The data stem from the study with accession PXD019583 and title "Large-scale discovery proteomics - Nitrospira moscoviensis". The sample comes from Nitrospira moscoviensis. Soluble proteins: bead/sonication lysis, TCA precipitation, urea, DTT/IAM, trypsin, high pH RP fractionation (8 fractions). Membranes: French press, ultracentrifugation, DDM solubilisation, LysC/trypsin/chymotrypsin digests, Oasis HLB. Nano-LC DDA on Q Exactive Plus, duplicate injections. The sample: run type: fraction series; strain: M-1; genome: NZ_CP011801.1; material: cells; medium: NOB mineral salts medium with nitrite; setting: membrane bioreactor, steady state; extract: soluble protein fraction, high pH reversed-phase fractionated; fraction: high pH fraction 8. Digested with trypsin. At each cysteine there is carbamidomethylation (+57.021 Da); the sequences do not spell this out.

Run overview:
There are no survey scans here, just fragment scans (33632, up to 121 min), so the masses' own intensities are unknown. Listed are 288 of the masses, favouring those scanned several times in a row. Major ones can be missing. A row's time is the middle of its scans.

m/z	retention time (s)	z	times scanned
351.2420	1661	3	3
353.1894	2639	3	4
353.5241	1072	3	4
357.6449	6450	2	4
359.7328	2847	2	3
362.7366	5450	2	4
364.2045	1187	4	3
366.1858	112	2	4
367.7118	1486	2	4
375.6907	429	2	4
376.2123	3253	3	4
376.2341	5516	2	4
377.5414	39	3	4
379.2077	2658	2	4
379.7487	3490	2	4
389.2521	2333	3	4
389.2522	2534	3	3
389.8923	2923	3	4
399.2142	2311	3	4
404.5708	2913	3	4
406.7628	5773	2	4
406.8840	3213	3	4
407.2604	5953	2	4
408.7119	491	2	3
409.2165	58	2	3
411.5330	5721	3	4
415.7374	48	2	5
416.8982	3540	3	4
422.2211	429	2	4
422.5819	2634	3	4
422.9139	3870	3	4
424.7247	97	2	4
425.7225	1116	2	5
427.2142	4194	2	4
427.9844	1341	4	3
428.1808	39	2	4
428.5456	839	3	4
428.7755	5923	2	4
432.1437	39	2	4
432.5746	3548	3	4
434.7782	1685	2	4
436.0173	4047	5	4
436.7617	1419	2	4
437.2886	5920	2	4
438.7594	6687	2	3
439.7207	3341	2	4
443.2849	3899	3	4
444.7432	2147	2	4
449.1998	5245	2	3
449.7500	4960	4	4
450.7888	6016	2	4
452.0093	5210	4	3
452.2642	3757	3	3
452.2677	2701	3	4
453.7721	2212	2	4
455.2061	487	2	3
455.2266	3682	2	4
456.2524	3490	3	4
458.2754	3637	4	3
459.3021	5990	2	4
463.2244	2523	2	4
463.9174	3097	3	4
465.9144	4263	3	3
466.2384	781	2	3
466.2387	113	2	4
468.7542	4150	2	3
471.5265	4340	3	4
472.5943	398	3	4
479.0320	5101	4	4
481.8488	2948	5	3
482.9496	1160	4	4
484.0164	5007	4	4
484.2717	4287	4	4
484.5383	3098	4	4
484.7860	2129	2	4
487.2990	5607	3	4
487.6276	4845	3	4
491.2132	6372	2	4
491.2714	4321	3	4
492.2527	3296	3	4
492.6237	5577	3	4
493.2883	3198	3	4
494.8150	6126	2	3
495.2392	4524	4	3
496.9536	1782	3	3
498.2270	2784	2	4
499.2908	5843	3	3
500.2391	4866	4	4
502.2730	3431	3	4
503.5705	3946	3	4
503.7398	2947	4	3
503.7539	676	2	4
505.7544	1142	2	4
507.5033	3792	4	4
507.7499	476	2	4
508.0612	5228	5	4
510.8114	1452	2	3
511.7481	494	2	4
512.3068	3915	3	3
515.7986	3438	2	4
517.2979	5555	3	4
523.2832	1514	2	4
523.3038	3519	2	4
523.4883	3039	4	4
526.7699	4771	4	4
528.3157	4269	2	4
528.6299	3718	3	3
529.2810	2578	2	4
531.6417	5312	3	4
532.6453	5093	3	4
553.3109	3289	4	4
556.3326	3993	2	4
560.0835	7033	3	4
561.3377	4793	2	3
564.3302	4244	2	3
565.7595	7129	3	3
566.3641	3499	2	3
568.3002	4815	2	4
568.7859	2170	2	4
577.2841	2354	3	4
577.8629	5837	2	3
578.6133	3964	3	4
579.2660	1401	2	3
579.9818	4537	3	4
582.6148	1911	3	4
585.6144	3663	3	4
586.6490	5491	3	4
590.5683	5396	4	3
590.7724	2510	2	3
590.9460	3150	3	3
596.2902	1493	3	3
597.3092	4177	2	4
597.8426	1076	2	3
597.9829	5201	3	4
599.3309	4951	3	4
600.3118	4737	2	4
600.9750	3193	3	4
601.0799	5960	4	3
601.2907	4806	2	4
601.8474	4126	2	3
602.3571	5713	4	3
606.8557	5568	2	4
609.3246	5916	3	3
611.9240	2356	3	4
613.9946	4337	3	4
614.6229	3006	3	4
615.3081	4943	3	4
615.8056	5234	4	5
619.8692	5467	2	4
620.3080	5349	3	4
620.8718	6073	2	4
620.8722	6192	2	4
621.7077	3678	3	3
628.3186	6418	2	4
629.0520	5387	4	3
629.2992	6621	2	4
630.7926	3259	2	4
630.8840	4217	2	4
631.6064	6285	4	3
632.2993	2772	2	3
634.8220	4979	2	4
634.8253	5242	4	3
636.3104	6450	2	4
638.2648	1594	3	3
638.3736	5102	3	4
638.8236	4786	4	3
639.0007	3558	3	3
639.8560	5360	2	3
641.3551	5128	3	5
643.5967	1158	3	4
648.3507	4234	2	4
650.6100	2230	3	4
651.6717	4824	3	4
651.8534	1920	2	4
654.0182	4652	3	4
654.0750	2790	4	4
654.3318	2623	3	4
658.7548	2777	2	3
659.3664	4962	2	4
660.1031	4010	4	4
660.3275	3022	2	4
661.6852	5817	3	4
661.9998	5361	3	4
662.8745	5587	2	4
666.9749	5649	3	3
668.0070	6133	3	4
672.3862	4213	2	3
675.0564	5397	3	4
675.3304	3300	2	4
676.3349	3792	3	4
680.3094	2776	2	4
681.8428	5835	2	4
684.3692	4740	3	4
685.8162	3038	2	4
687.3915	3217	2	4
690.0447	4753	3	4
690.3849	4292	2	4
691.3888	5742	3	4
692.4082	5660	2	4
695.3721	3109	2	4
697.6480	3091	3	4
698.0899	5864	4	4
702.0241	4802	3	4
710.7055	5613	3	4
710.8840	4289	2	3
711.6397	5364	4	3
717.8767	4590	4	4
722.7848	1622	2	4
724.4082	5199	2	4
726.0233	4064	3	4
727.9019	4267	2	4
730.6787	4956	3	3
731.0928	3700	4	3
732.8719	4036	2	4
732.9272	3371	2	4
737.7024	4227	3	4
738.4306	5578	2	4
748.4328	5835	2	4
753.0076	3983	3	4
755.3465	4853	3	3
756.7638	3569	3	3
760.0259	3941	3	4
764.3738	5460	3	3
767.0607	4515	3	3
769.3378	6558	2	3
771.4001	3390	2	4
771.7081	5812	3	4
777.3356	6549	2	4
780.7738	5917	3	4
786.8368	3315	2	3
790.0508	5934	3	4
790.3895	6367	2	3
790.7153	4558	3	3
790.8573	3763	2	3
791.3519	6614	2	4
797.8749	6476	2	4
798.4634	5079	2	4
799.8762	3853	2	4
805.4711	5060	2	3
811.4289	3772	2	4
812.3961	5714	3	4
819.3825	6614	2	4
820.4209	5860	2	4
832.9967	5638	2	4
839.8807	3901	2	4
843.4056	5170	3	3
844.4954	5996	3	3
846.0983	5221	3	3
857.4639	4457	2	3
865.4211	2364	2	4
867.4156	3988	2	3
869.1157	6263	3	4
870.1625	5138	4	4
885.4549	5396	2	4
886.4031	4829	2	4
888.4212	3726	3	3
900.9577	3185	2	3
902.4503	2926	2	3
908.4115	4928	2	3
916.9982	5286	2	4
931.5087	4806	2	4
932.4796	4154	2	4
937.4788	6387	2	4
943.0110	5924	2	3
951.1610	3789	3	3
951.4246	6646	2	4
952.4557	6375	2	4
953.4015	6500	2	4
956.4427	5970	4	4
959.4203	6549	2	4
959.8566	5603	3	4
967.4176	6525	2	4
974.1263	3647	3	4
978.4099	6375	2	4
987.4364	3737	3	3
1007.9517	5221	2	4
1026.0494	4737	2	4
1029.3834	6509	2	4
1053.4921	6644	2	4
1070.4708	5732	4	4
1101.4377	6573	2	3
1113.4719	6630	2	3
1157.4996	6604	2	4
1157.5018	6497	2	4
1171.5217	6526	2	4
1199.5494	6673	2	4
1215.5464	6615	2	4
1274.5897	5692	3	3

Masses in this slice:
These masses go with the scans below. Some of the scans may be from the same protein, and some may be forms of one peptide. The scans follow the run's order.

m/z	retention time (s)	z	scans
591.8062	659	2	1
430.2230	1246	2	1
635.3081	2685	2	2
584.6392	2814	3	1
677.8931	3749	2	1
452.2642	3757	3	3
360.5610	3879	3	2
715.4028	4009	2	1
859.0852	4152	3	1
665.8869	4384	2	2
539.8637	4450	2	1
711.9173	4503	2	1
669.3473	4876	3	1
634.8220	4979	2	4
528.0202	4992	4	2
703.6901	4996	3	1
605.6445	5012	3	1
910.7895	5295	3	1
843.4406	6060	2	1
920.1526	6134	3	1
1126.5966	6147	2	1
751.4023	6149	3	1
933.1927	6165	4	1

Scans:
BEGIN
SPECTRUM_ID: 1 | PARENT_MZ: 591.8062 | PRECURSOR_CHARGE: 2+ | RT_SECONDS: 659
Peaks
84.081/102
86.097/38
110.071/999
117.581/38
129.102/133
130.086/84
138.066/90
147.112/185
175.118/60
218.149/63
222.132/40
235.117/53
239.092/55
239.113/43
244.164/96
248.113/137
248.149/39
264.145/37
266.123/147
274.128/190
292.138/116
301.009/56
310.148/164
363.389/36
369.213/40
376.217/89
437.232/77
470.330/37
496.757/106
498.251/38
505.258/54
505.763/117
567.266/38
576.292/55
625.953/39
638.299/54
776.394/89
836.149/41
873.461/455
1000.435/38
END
Match: ATHPSLAESAAK (prob. 0.99)
Protein: Putative Helicase (C-terminal) (NITMOv2_2415, A0A0K2GCZ6)
Identified fragments: K-NH3 immonium 84.08, L/I immonium 86.10, H immonium 110.07, y1-H2O 129.10, y1-NH3 130.09, y1 147.11, y2 218.15, internal HP 235.12, internal TH 239.11, b3-H2O 292.14, b3 310.15, internal PSLA 369.21, y4 376.22, y9++ 437.23, y10-H2O++ 496.76, internal PSLAE 498.25, y5 505.26, y10++ 505.76, y6 576.29, y9 873.46

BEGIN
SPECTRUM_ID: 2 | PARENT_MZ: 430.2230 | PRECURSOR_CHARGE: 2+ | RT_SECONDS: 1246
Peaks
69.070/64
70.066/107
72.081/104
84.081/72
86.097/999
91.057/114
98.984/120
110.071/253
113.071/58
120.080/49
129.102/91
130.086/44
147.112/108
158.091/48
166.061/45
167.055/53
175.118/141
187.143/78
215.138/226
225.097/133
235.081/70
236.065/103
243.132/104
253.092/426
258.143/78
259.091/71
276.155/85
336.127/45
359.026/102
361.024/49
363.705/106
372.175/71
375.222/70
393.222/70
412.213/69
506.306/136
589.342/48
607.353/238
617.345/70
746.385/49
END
Match: DHTLFAR (prob. 0.99)
Protein: Large ribosomal subunit protein bL27 (rpmA, A0A0K2G8Y6)
Identified fragments: L/I immonium 86.10, H immonium 110.07, F immonium 120.08, y1-NH3 158.09, y1 175.12, internal TL-CO 187.14, internal TL 215.14, a2 225.10, b2-H2O 235.08, b2 253.09, b3-H2O 336.13, y6-H2O++ 363.71, y3 393.22, y4 506.31, y5-H2O 589.34, y5 607.35

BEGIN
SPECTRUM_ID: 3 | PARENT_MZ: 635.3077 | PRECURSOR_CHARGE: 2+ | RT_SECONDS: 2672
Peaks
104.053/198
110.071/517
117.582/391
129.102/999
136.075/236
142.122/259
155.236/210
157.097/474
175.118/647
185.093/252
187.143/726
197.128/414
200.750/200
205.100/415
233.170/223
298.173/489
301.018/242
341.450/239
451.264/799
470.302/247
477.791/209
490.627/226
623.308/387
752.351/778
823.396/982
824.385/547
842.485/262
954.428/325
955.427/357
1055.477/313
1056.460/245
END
Match: LTTMAEGDIYR (prob. 0.99)
Protein: Putative Helicase (C-terminal) (NITMOv2_2415, A0A0K2GCZ6)
Identified fragments: M immonium 104.05, Y immonium 136.08, y1 175.12, a2 187.14, b2-H2O 197.13, b3-H2O 298.17, y3 451.26, y5 623.31, y6 752.35, y7 823.40, y8 954.43, y8 13C 955.43, y9 1055.48

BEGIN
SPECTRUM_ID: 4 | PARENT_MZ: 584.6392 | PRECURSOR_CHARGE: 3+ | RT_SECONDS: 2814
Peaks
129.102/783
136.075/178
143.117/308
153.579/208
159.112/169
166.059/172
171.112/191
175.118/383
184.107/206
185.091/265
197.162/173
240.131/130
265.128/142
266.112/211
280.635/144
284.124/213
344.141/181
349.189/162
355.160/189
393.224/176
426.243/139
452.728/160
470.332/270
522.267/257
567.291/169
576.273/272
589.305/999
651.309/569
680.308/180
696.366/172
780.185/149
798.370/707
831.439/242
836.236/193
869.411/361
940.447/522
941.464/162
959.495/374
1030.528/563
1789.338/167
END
Match: KLDDIHAQLEPYGPR (prob. 0.90)
Protein: Putative Helicase (C-terminal) (NITMOv2_2415, A0A0K2GCZ6)
Identified fragments: Y immonium 136.08, y1 175.12, internal LDD 344.14, b8-NH3++ 452.73, y5 589.31, y7 831.44, y8 959.50, y9 1030.53
Likely co-fragmented peptide: QTAAFEEFAR (2+), giving y3 393.22, y4 522.27, y5 651.31, y6 798.37, y7 869.41, y8 940.45

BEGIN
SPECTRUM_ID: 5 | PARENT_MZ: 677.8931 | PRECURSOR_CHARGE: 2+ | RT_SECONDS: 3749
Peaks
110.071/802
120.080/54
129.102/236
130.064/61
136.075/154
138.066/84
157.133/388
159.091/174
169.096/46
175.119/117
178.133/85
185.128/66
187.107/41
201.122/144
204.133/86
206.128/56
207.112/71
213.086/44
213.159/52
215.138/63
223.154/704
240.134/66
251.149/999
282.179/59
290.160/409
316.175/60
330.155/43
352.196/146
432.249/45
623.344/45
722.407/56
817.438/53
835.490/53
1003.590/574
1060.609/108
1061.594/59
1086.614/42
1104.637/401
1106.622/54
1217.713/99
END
Match: HLTPAIVFLTSR (prob. 0.99)
Protein: Putative Helicase (C-terminal) (NITMOv2_2415, A0A0K2GCZ6)
Identified fragments: H immonium 110.07, F immonium 120.08, internal AI-CO 157.13, internal PA 169.10, y1 175.12, internal AI 185.13, internal IV 213.16, internal LT 215.14, a2 223.15, b2 251.15, internal PAI 282.18, b3 352.20, y5 623.34, y6 722.41, y7 835.49, y9 1003.59, y10-H2O 1086.61, y10 1104.64, y11 1217.71

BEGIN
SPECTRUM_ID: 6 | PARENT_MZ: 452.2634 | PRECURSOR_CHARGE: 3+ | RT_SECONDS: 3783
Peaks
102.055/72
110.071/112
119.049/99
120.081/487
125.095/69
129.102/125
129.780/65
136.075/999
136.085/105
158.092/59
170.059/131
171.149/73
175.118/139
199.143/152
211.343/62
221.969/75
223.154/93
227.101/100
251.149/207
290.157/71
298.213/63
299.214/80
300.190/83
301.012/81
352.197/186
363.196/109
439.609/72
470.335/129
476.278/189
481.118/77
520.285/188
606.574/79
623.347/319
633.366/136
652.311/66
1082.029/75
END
The same neutral mass as scan 5, in a different charge state. The peaks in common include scan 5's b2, b3, y1 and y5.
Match: HLTPAIVFLTSR (prob. 0.99)
Protein: Putative Helicase (C-terminal) (NITMOv2_2415, A0A0K2GCZ6)
Identified fragments: H immonium 110.07, F immonium 120.08, y1-NH3 158.09, y1 175.12, a2 223.15, b2 251.15, b3 352.20, y3 363.20, y4 476.28, b5 520.29, y5 623.35, b6 633.37

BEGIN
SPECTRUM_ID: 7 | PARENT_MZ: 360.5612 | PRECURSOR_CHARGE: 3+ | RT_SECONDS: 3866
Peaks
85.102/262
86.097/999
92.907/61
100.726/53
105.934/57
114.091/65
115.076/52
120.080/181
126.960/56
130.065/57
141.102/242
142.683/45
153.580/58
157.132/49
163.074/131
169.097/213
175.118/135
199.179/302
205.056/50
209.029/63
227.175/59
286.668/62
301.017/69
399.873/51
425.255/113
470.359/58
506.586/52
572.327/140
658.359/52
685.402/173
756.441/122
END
Match: LLPALFHLR (prob. 0.99)
Protein: Glucose-6-phosphate 1-dehydrogenase (zwf2, A0A0K2GC32)
Identified fragments: L/I immonium 86.10, F immonium 120.08, internal PA-CO 141.10, internal PA 169.10, y1 175.12, a2 199.18, b2 227.18, y4++ 286.67, y3 425.26, y4 572.33, y5 685.40, y6 756.44

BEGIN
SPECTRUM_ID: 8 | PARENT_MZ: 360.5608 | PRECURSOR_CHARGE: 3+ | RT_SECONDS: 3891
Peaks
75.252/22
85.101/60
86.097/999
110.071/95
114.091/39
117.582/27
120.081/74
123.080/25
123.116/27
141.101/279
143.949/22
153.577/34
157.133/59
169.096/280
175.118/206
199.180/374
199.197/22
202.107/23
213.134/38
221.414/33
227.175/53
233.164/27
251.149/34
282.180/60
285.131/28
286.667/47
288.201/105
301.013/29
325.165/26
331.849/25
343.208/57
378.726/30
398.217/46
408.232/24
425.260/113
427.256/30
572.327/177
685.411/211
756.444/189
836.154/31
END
Same precursor as scan 7 and at about the same time. The peaks in common include scan 7's b2, y1, y3, y4, y4++, y5 and y6.
Match: LLPALFHLR (prob. 0.99)
Protein: Glucose-6-phosphate 1-dehydrogenase (zwf2, A0A0K2GC32)
Identified fragments: L/I immonium 86.10, H immonium 110.07, F immonium 120.08, internal PA-CO 141.10, internal PA 169.10, y1 175.12, a2 199.18, y3++ 213.13, b2 227.18, internal HL 251.15, internal LPA 282.18, internal FH 285.13, y4++ 286.67, y2 288.20, y5++ 343.21, y6++ 378.73, internal LFH 398.22, y3-NH3 408.23, y3 425.26, y7++ 427.26, y4 572.33, y5 685.41, y6 756.44

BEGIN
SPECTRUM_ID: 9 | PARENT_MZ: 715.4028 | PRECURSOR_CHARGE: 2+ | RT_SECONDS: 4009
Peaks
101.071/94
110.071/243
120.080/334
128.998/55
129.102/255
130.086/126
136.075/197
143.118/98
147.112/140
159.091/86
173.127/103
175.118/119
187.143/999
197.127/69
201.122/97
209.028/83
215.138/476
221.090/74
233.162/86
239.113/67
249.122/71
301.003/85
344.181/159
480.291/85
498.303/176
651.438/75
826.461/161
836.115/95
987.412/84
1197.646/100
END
Match: TLEFLSQIHTLK (prob. 0.90)
Protein: Putative Helicase (C-terminal) (NITMOv2_2415, A0A0K2GCZ6)
Identified fragments: Q immonium 101.07, H immonium 110.07, F immonium 120.08, y1-H2O 129.10, y1-NH3 130.09, y1 147.11, internal LS-CO 173.13, a2 187.14, b2-H2O 197.13, internal LS 201.12, b2 215.14, internal HT 239.11, b3 344.18, y4-H2O 480.29, y4 498.30, y10-H2O 1197.65

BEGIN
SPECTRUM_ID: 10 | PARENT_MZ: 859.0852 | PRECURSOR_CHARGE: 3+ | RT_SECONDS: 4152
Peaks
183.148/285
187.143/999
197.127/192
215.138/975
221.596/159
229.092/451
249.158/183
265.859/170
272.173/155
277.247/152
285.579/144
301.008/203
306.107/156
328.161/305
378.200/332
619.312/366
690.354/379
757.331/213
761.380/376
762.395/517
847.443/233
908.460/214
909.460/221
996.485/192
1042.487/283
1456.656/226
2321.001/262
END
Match: TIYIPVDNSDHSNTAVDVGVQMAK isolated at M+1 (prob. 0.60)
Protein: Putative Universal stress protein UspA (Modular protein) (NITMOv2_0498, A0A0K2G7V8), if the peptide is right
Identified fragments: a2 187.14, b2-H2O 197.13, b2 215.14, b3 378.20, y20++ 1042.49, b13 1456.66

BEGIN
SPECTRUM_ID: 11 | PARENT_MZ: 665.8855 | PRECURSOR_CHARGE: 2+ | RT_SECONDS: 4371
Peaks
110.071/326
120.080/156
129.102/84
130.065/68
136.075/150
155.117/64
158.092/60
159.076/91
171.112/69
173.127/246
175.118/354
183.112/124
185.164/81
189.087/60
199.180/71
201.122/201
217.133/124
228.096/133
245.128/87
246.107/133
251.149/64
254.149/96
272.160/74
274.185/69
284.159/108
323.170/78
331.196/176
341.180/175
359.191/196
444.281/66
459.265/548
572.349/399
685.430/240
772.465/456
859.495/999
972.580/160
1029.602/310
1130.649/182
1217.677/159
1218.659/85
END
Match: ISTGLSSLLGQVR (prob. 0.99)
Protein: Putative Helicase (C-terminal) (NITMOv2_2415, A0A0K2GCZ6)
Identified fragments: y1-NH3 158.09, internal TG 159.08, internal GL 171.11, a2 173.13, y1 175.12, b2-H2O 183.11, internal ST 189.09, b2 201.12, internal STG-H2O 228.10, internal STG 246.11, internal TGL-H2O 254.15, internal TGL 272.16, y2 274.19, b3-H2O 284.16, a4 331.20, b4-H2O 341.18, b4 359.19, y4 459.27, y5 572.35, y6 685.43, y7 772.47, y8 859.50, y9 972.58, y10 1029.60, y11 1130.65, y12 1217.68

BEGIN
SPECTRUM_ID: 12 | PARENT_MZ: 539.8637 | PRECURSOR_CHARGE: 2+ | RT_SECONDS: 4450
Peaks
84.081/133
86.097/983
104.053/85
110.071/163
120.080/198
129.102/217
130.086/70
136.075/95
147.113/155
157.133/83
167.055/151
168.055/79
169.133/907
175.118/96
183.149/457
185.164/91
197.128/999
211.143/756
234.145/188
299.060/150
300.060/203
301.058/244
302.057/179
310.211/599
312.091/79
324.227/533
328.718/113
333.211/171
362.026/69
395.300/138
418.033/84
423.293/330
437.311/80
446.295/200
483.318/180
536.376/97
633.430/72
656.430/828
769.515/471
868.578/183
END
Match: LPVLPILVSK (prob. 0.99)
Protein: Putative Helicase (C-terminal) (NITMOv2_2415, A0A0K2GCZ6)
Identified fragments: K-NH3 immonium 84.08, L/I immonium 86.10, y1-H2O 129.10, y1-NH3 130.09, y1 147.11, internal PV-CO 169.13, a2 183.15, internal PV 197.13, b2 211.14, y2 234.15, b3 310.21, internal LPI 324.23, y6++ 328.72, y3 333.21, a4 395.30, b4 423.29, internal LPIL 437.31, y4 446.30, y9++ 483.32, b6 633.43, y6 656.43, y7 769.52, y8 868.58

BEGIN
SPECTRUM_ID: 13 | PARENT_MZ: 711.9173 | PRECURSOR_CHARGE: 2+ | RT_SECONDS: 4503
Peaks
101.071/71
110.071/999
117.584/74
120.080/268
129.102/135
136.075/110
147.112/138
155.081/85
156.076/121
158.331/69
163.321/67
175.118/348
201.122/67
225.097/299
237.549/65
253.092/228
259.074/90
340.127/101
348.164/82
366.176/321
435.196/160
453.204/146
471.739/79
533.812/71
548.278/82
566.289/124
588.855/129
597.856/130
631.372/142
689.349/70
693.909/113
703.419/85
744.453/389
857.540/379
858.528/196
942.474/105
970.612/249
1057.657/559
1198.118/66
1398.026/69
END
Match: IDHSLLITELIR (prob. 0.99)
Protein: Putative Helicase (C-terminal) (NITMOv2_2415, A0A0K2GCZ6)
Identified fragments: H immonium 110.07, y1 175.12, a2 201.12, internal HS 225.10, internal DH 253.09, b3-H2O 348.16, b3 366.18, b4-H2O 435.20, b4 453.20, b5-H2O 548.28, b5 566.29, y10-H2O++ 588.86, y10++ 597.86, y5 631.37, y6 744.45, y7 857.54, y8 970.61, y9 1057.66

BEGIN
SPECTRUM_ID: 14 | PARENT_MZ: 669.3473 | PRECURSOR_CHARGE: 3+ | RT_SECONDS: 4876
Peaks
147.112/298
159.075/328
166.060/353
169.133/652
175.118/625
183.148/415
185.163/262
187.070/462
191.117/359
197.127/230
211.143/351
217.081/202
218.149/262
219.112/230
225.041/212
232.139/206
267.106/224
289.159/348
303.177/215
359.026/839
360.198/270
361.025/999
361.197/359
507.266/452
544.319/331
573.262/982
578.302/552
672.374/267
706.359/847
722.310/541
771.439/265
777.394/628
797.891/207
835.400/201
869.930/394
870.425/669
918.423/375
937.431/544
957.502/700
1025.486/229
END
Match: SRDFTDLTIGEVQQIAGR (prob. 0.99)
Protein: Putative Helicase (C-terminal) (NITMOv2_2415, A0A0K2GCZ6)
Identified fragments: y1 175.12, y2 232.14, y3 303.18, y5 544.32, y6 672.37, b6 722.31, y7 771.44, b7 835.40, b8-H2O 918.42, y9 957.50
Likely co-fragmented peptide: GESEFAVMSQCAGAAFGGAR (3+), giving b2 187.07, y4 360.20, y5 507.27, y6 578.30, y8 706.36, y9 777.39, y10 937.43

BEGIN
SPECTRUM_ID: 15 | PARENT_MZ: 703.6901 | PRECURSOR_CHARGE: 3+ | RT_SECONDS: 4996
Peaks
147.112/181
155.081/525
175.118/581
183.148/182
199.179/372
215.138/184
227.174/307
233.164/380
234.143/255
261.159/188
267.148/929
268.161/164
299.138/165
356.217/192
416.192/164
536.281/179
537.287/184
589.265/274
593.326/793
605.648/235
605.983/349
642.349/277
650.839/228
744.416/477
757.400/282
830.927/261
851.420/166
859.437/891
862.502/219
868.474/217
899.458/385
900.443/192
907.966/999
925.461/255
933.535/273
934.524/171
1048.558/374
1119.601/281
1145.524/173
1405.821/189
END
Match: FFPGFNVDLGRDHTLFAR (prob. 0.90)
Protein: Large ribosomal subunit protein bL27 (rpmA, A0A0K2G8Y6)
Identified fragments: internal PG 155.08, y1 175.12, internal TL 215.14, internal LF-CO 233.16, internal LF 261.16, a2 267.15, internal PGFN 416.19, y10++ 593.33, y16+++ 605.65, y16+++ 13C 605.98, y11++ 650.84, y6 744.42, y13++ 757.40, y14++ 830.93, y7 859.44, y16-NH3++ 899.46, y16++ 907.97

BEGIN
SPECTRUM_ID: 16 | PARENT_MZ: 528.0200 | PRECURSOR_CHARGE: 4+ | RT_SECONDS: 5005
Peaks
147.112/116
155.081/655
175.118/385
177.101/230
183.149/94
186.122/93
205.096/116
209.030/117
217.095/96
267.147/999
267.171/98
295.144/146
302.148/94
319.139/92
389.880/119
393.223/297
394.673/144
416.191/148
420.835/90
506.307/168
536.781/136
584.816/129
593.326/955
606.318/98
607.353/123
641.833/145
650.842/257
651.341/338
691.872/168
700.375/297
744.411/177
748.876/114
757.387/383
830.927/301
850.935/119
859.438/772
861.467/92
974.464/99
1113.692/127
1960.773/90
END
Same neutral mass as scan 15, at another charge and at about the same time. The peaks in common include that scan's y1, y6, y7, y10++, y11++, y13++ and y14++.
Match: FFPGFNVDLGRDHTLFAR (prob. 0.99)
Protein: Large ribosomal subunit protein bL27 (rpmA, A0A0K2G8Y6)
Identified fragments: internal PG 155.08, y1 175.12, internal GF-CO 177.10, internal GF 205.10, a2 267.15, b2 295.14, internal FPG 302.15, internal GFN 319.14, y3 393.22, internal PGFN 416.19, y4 506.31, y9++ 536.78, y10-NH3++ 584.82, y10++ 593.33, y5 607.35, y11-H2O++ 641.83, y11++ 650.84, y11++ 13C 651.34, y12++ 700.38, y6 744.41, y13-NH3++ 748.88, y13++ 757.39, y14++ 830.93, y7 859.44

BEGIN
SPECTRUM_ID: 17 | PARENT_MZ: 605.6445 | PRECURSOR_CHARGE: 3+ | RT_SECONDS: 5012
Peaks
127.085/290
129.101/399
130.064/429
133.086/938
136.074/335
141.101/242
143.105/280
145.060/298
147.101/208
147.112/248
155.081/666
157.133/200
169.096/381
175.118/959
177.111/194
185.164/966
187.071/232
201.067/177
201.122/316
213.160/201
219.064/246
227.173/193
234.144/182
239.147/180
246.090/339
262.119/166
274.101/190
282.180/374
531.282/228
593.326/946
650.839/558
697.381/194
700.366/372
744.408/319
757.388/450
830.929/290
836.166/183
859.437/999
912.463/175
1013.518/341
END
Against scan 15, this peptide measures about 294.14 Da lighter. The peaks in common include scan 15's y1, y6, y7, y10++, y11++, y13++ and y14++.
Match: PGFNVDLGRDHTLFAR (prob. 0.99)
Protein: Large ribosomal subunit protein bL27 (rpmA, A0A0K2G8Y6)
Identified fragments: a2 127.09, b2 155.08, y1 175.12, y10++ 593.33, y11++ 650.84, y12++ 700.37, y6 744.41, y13++ 757.39, y14++ 830.93, y7 859.44

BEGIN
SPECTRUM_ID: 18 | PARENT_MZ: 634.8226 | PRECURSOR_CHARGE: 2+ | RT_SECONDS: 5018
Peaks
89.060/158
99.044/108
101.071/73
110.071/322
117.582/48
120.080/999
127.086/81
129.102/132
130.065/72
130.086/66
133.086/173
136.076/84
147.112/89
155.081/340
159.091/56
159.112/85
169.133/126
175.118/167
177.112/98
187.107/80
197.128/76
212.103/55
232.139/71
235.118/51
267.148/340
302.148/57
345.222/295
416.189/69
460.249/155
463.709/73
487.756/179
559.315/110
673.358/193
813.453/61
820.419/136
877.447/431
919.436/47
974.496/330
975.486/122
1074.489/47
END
Match: FFPGFNVDLGR (prob. 0.99)
Protein: Large ribosomal subunit protein bL27 (rpmA, A0A0K2G8Y6)
Identified fragments: F immonium 120.08, internal PG-CO 127.09, internal PG 155.08, y1 175.12, y2 232.14, a2 267.15, internal FPG 302.15, y3 345.22, internal PGFN 416.19, y4 460.25, y9++ 487.76, y5 559.32, y6 673.36, y7 820.42, y8 877.45, y9 974.50

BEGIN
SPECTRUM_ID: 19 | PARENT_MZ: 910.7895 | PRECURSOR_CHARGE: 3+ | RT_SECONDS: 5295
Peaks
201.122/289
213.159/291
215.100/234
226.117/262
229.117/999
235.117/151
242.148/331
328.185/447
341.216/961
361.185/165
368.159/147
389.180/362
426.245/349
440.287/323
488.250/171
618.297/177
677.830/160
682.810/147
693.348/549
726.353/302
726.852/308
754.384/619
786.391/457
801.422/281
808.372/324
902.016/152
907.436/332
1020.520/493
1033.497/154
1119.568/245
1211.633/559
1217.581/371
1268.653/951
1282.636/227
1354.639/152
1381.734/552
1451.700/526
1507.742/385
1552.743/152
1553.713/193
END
Match: VEVLQQFGYLTPHGQLTAEGEWAR isolated at M+1 (prob. 0.85)
Protein: Putative Helicase (C-terminal) (NITMOv2_2415, A0A0K2GCZ6)
Identified fragments: a2 201.12, b2 229.12, b3 328.19, internal VLQ 341.22, internal FGY 368.16, y5 618.30, y12++ 677.83, y13++ 726.35, y13++ 13C 726.85, y11 1217.58, y12 1354.64, y13 1451.70, y14 1552.74

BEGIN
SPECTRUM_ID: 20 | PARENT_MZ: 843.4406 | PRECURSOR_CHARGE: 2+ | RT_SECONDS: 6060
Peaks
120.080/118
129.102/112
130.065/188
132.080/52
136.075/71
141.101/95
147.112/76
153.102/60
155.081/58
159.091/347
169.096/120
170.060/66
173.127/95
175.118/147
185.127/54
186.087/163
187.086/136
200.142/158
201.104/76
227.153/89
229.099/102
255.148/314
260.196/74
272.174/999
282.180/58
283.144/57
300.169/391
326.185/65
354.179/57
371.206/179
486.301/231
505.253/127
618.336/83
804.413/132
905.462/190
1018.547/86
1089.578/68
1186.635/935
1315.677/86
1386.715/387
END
Match: WIAEPALTWIGLCR (prob. 0.99)
Protein: Putative Helicase (C-terminal) (NITMOv2_2415, A0A0K2GCZ6)
Identified fragments: internal PA-CO 141.10, W immonium 159.09, internal PA 169.10, y1 175.12, internal IA 185.13, a2 272.17, internal PAL 282.18, b2 300.17, b3 371.21, y4 505.25, y5 618.34, y6 804.41, y7 905.46, y8 1018.55, y9 1089.58, y10 1186.64, y11 1315.68, y12 1386.72

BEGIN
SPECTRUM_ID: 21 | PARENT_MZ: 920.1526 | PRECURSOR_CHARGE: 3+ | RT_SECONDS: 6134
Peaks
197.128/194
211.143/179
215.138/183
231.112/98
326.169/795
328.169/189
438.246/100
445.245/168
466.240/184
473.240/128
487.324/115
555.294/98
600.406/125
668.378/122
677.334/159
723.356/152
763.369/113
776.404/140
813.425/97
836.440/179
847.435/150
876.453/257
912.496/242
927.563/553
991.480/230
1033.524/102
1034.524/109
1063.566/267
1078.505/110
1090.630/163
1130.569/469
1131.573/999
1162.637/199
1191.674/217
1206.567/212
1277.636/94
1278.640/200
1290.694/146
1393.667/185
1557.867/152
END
Match: GLTGHPEAIDSQFTITYPMVLNLLK (prob. 0.99)
Protein: Putative Helicase (C-terminal) (NITMOv2_2415, A0A0K2GCZ6)
Identified fragments: internal PMV 328.17, a5 438.25, b5 466.24, y4 487.32, internal PMVLN 555.29, y5 600.41, internal PMVLNL 668.38, b8 763.37, b9 876.45, y8 927.56, b10 991.48, b11 1078.51, y9 1090.63, y10 1191.67, b12 1206.57

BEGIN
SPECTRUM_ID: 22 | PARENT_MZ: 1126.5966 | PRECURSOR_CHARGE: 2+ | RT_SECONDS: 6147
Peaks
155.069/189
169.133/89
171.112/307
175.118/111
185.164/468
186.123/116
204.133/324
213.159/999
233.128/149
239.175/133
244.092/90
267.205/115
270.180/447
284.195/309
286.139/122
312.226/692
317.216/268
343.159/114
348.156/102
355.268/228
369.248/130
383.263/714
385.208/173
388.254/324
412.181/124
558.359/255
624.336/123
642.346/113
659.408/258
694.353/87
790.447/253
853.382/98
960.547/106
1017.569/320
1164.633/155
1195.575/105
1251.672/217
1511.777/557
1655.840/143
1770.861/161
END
Match: IVVAVDGSPYSFGGLMTGLALGK (prob. 0.99)
Protein: Putative Universal stress protein UspA (Modular protein) (NITMOv2_0498, A0A0K2G7V8)
Identified fragments: internal VA 171.11, a2 185.16, y2-H2O 186.12, y2 204.13, b2 213.16, internal VVA 270.18, internal AVD 286.14, b3 312.23, y3 317.22, internal AVDG 343.16, internal SPY 348.16, a4 355.27, internal VVAV 369.25, b4 383.26, internal VAVD 385.21, y4 388.25, y6 558.36, y7 659.41, y8 790.45, y10 960.55, y11 1017.57, y12 1164.63, y13 1251.67, y15 1511.78, y17 1655.84, y18 1770.86

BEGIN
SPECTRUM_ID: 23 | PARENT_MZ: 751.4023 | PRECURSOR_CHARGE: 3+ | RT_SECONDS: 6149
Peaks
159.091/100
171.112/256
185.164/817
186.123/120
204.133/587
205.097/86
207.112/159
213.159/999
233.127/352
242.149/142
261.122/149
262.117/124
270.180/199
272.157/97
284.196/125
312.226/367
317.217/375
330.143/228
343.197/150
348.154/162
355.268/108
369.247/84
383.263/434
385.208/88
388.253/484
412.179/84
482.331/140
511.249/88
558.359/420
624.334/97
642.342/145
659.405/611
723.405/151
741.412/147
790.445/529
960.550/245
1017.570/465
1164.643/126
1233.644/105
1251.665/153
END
Same neutral mass as scan 22, at another charge and at about the same time. The peaks in common include that scan's y4, y6, y7, y8, y10, y11, y12 and y13.
Match: IVVAVDGSPYSFGGLMTGLALGK (prob. 0.99)
Protein: Putative Universal stress protein UspA (Modular protein) (NITMOv2_0498, A0A0K2G7V8)
Identified fragments: internal VA 171.11, a2 185.16, y2-H2O 186.12, y2 204.13, internal FG 205.10, b2 213.16, internal PY-CO 233.13, internal GLA 242.15, internal PY 261.12, internal FGG 262.12, internal VVA 270.18, internal TGL 272.16, b3 312.23, y3 317.22, internal SPY-H2O 330.14, internal TGLA 343.20, internal SPY 348.15, a4 355.27, internal VVAV 369.25, b4 383.26, internal VAVD 385.21, y4 388.25, b5 482.33, y6 558.36, y7 659.41, b8-H2O 723.41, b8 741.41, y8 790.45, y10 960.55, y11 1017.57, y12 1164.64, y13 1251.67

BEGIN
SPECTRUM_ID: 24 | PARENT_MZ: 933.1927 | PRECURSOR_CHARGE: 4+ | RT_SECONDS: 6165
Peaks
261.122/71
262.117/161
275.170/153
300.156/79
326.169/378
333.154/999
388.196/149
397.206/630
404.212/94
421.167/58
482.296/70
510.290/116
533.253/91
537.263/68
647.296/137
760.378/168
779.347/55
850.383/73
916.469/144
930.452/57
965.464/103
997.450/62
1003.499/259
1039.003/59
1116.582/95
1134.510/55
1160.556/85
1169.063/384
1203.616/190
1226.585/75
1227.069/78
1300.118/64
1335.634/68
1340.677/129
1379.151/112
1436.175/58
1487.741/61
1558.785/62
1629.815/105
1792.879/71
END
Match: AFNMPVEAISAFDPYFHYAAFHSISGVLNEEAGK (prob. 0.99)
Protein: Putative Universal stress protein UspA (Modular protein) (NITMOv2_0498, A0A0K2G7V8)
Identified fragments: internal PY 261.12, internal FN 262.12, y3 275.17, internal VEA 300.16, internal PVE 326.17, b3 333.15, internal PVEA 397.21, y4 404.21, internal SAFD 421.17, internal PVEAI 510.29, y5 533.25, y6 647.30, y7 760.38, internal PYFHYA 779.35, y9 916.47, y18++ 965.46, y10 1003.50, y19++ 1039.00, y11 1116.58, y21-NH3++ 1160.56, y21++ 1169.06, y12 1203.62, y22++ 1226.59, y23++ 1300.12, y24++ 1335.63, y13 1340.68, y25++ 1379.15, y14 1487.74, y15 1558.79, y16 1629.82, y17 1792.88

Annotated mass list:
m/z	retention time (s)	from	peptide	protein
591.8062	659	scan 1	ATHPSLAESAAK	Putative Helicase (C-terminal) (A0A0K2GCZ6)
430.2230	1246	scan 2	DHTLFAR	rpmA
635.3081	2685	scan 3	LTTMAEGDIYR	Putative Helicase (C-terminal) (A0A0K2GCZ6)
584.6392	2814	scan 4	KLDDIHAQLEPYGPR	Putative Helicase (C-terminal) (A0A0K2GCZ6)
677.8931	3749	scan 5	HLTPAIVFLTSR	Putative Helicase (C-terminal) (A0A0K2GCZ6)
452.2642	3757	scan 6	HLTPAIVFLTSR	Putative Helicase (C-terminal) (A0A0K2GCZ6)
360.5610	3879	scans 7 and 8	LLPALFHLR	zwf2
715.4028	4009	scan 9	TLEFLSQIHTLK	Putative Helicase (C-terminal) (A0A0K2GCZ6)
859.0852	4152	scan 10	TIYIPVDNSDHSNTAVDVGVQMAK isolated at M+1 (uncertain)	Putative Universal stress protein UspA (Modular protein) (A0A0K2G7V8), if the peptide is right
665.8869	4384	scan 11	ISTGLSSLLGQVR	Putative Helicase (C-terminal) (A0A0K2GCZ6)
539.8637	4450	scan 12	LPVLPILVSK	Putative Helicase (C-terminal) (A0A0K2GCZ6)
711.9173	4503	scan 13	IDHSLLITELIR	Putative Helicase (C-terminal) (A0A0K2GCZ6)
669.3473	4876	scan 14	SRDFTDLTIGEVQQIAGR	Putative Helicase (C-terminal) (A0A0K2GCZ6)
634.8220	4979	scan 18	FFPGFNVDLGR	rpmA
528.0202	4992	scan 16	FFPGFNVDLGRDHTLFAR	rpmA
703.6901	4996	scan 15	FFPGFNVDLGRDHTLFAR	rpmA
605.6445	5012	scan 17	PGFNVDLGRDHTLFAR	rpmA
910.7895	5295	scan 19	VEVLQQFGYLTPHGQLTAEGEWAR isolated at M+1	Putative Helicase (C-terminal) (A0A0K2GCZ6)
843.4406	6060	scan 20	WIAEPALTWIGLCR	Putative Helicase (C-terminal) (A0A0K2GCZ6)
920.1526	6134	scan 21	GLTGHPEAIDSQFTITYPMVLNLLK	Putative Helicase (C-terminal) (A0A0K2GCZ6)
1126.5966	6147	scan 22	IVVAVDGSPYSFGGLMTGLALGK	Putative Universal stress protein UspA (Modular protein) (A0A0K2G7V8)
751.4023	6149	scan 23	IVVAVDGSPYSFGGLMTGLALGK	Putative Universal stress protein UspA (Modular protein) (A0A0K2G7V8)
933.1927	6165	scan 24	AFNMPVEAISAFDPYFHYAAFHSISGVLNEEAGK	Putative Universal stress protein UspA (Modular protein) (A0A0K2G7V8)

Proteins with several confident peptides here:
- Scans 1, 3, 4, 5, 6, 9, 11, 12, 13, 14, 19, 20 and 21: 12 peptides of Putative Helicase (C-terminal) (NITMOv2_2415, A0A0K2GCZ6). These scans cover residues 18-29, 136-153, 181-205, 235-249, 373-382, 445-468, 472-483, 515-527, 553-577 and 582-605 of its 619 residues.
- Scans 2, 15, 16, 17 and 18: 4 peptides of Large ribosomal subunit protein bL27 (rpmA, A0A0K2G8Y6). These scans cover residues 45-62 of its 87 residues.
- Scans 22, 23 and 24: 2 peptides of Putative Universal stress protein UspA (Modular protein) (NITMOv2_0498, A0A0K2G7V8). These scans cover residues 172-228 of its 701 residues. Scan 10 may belong here too.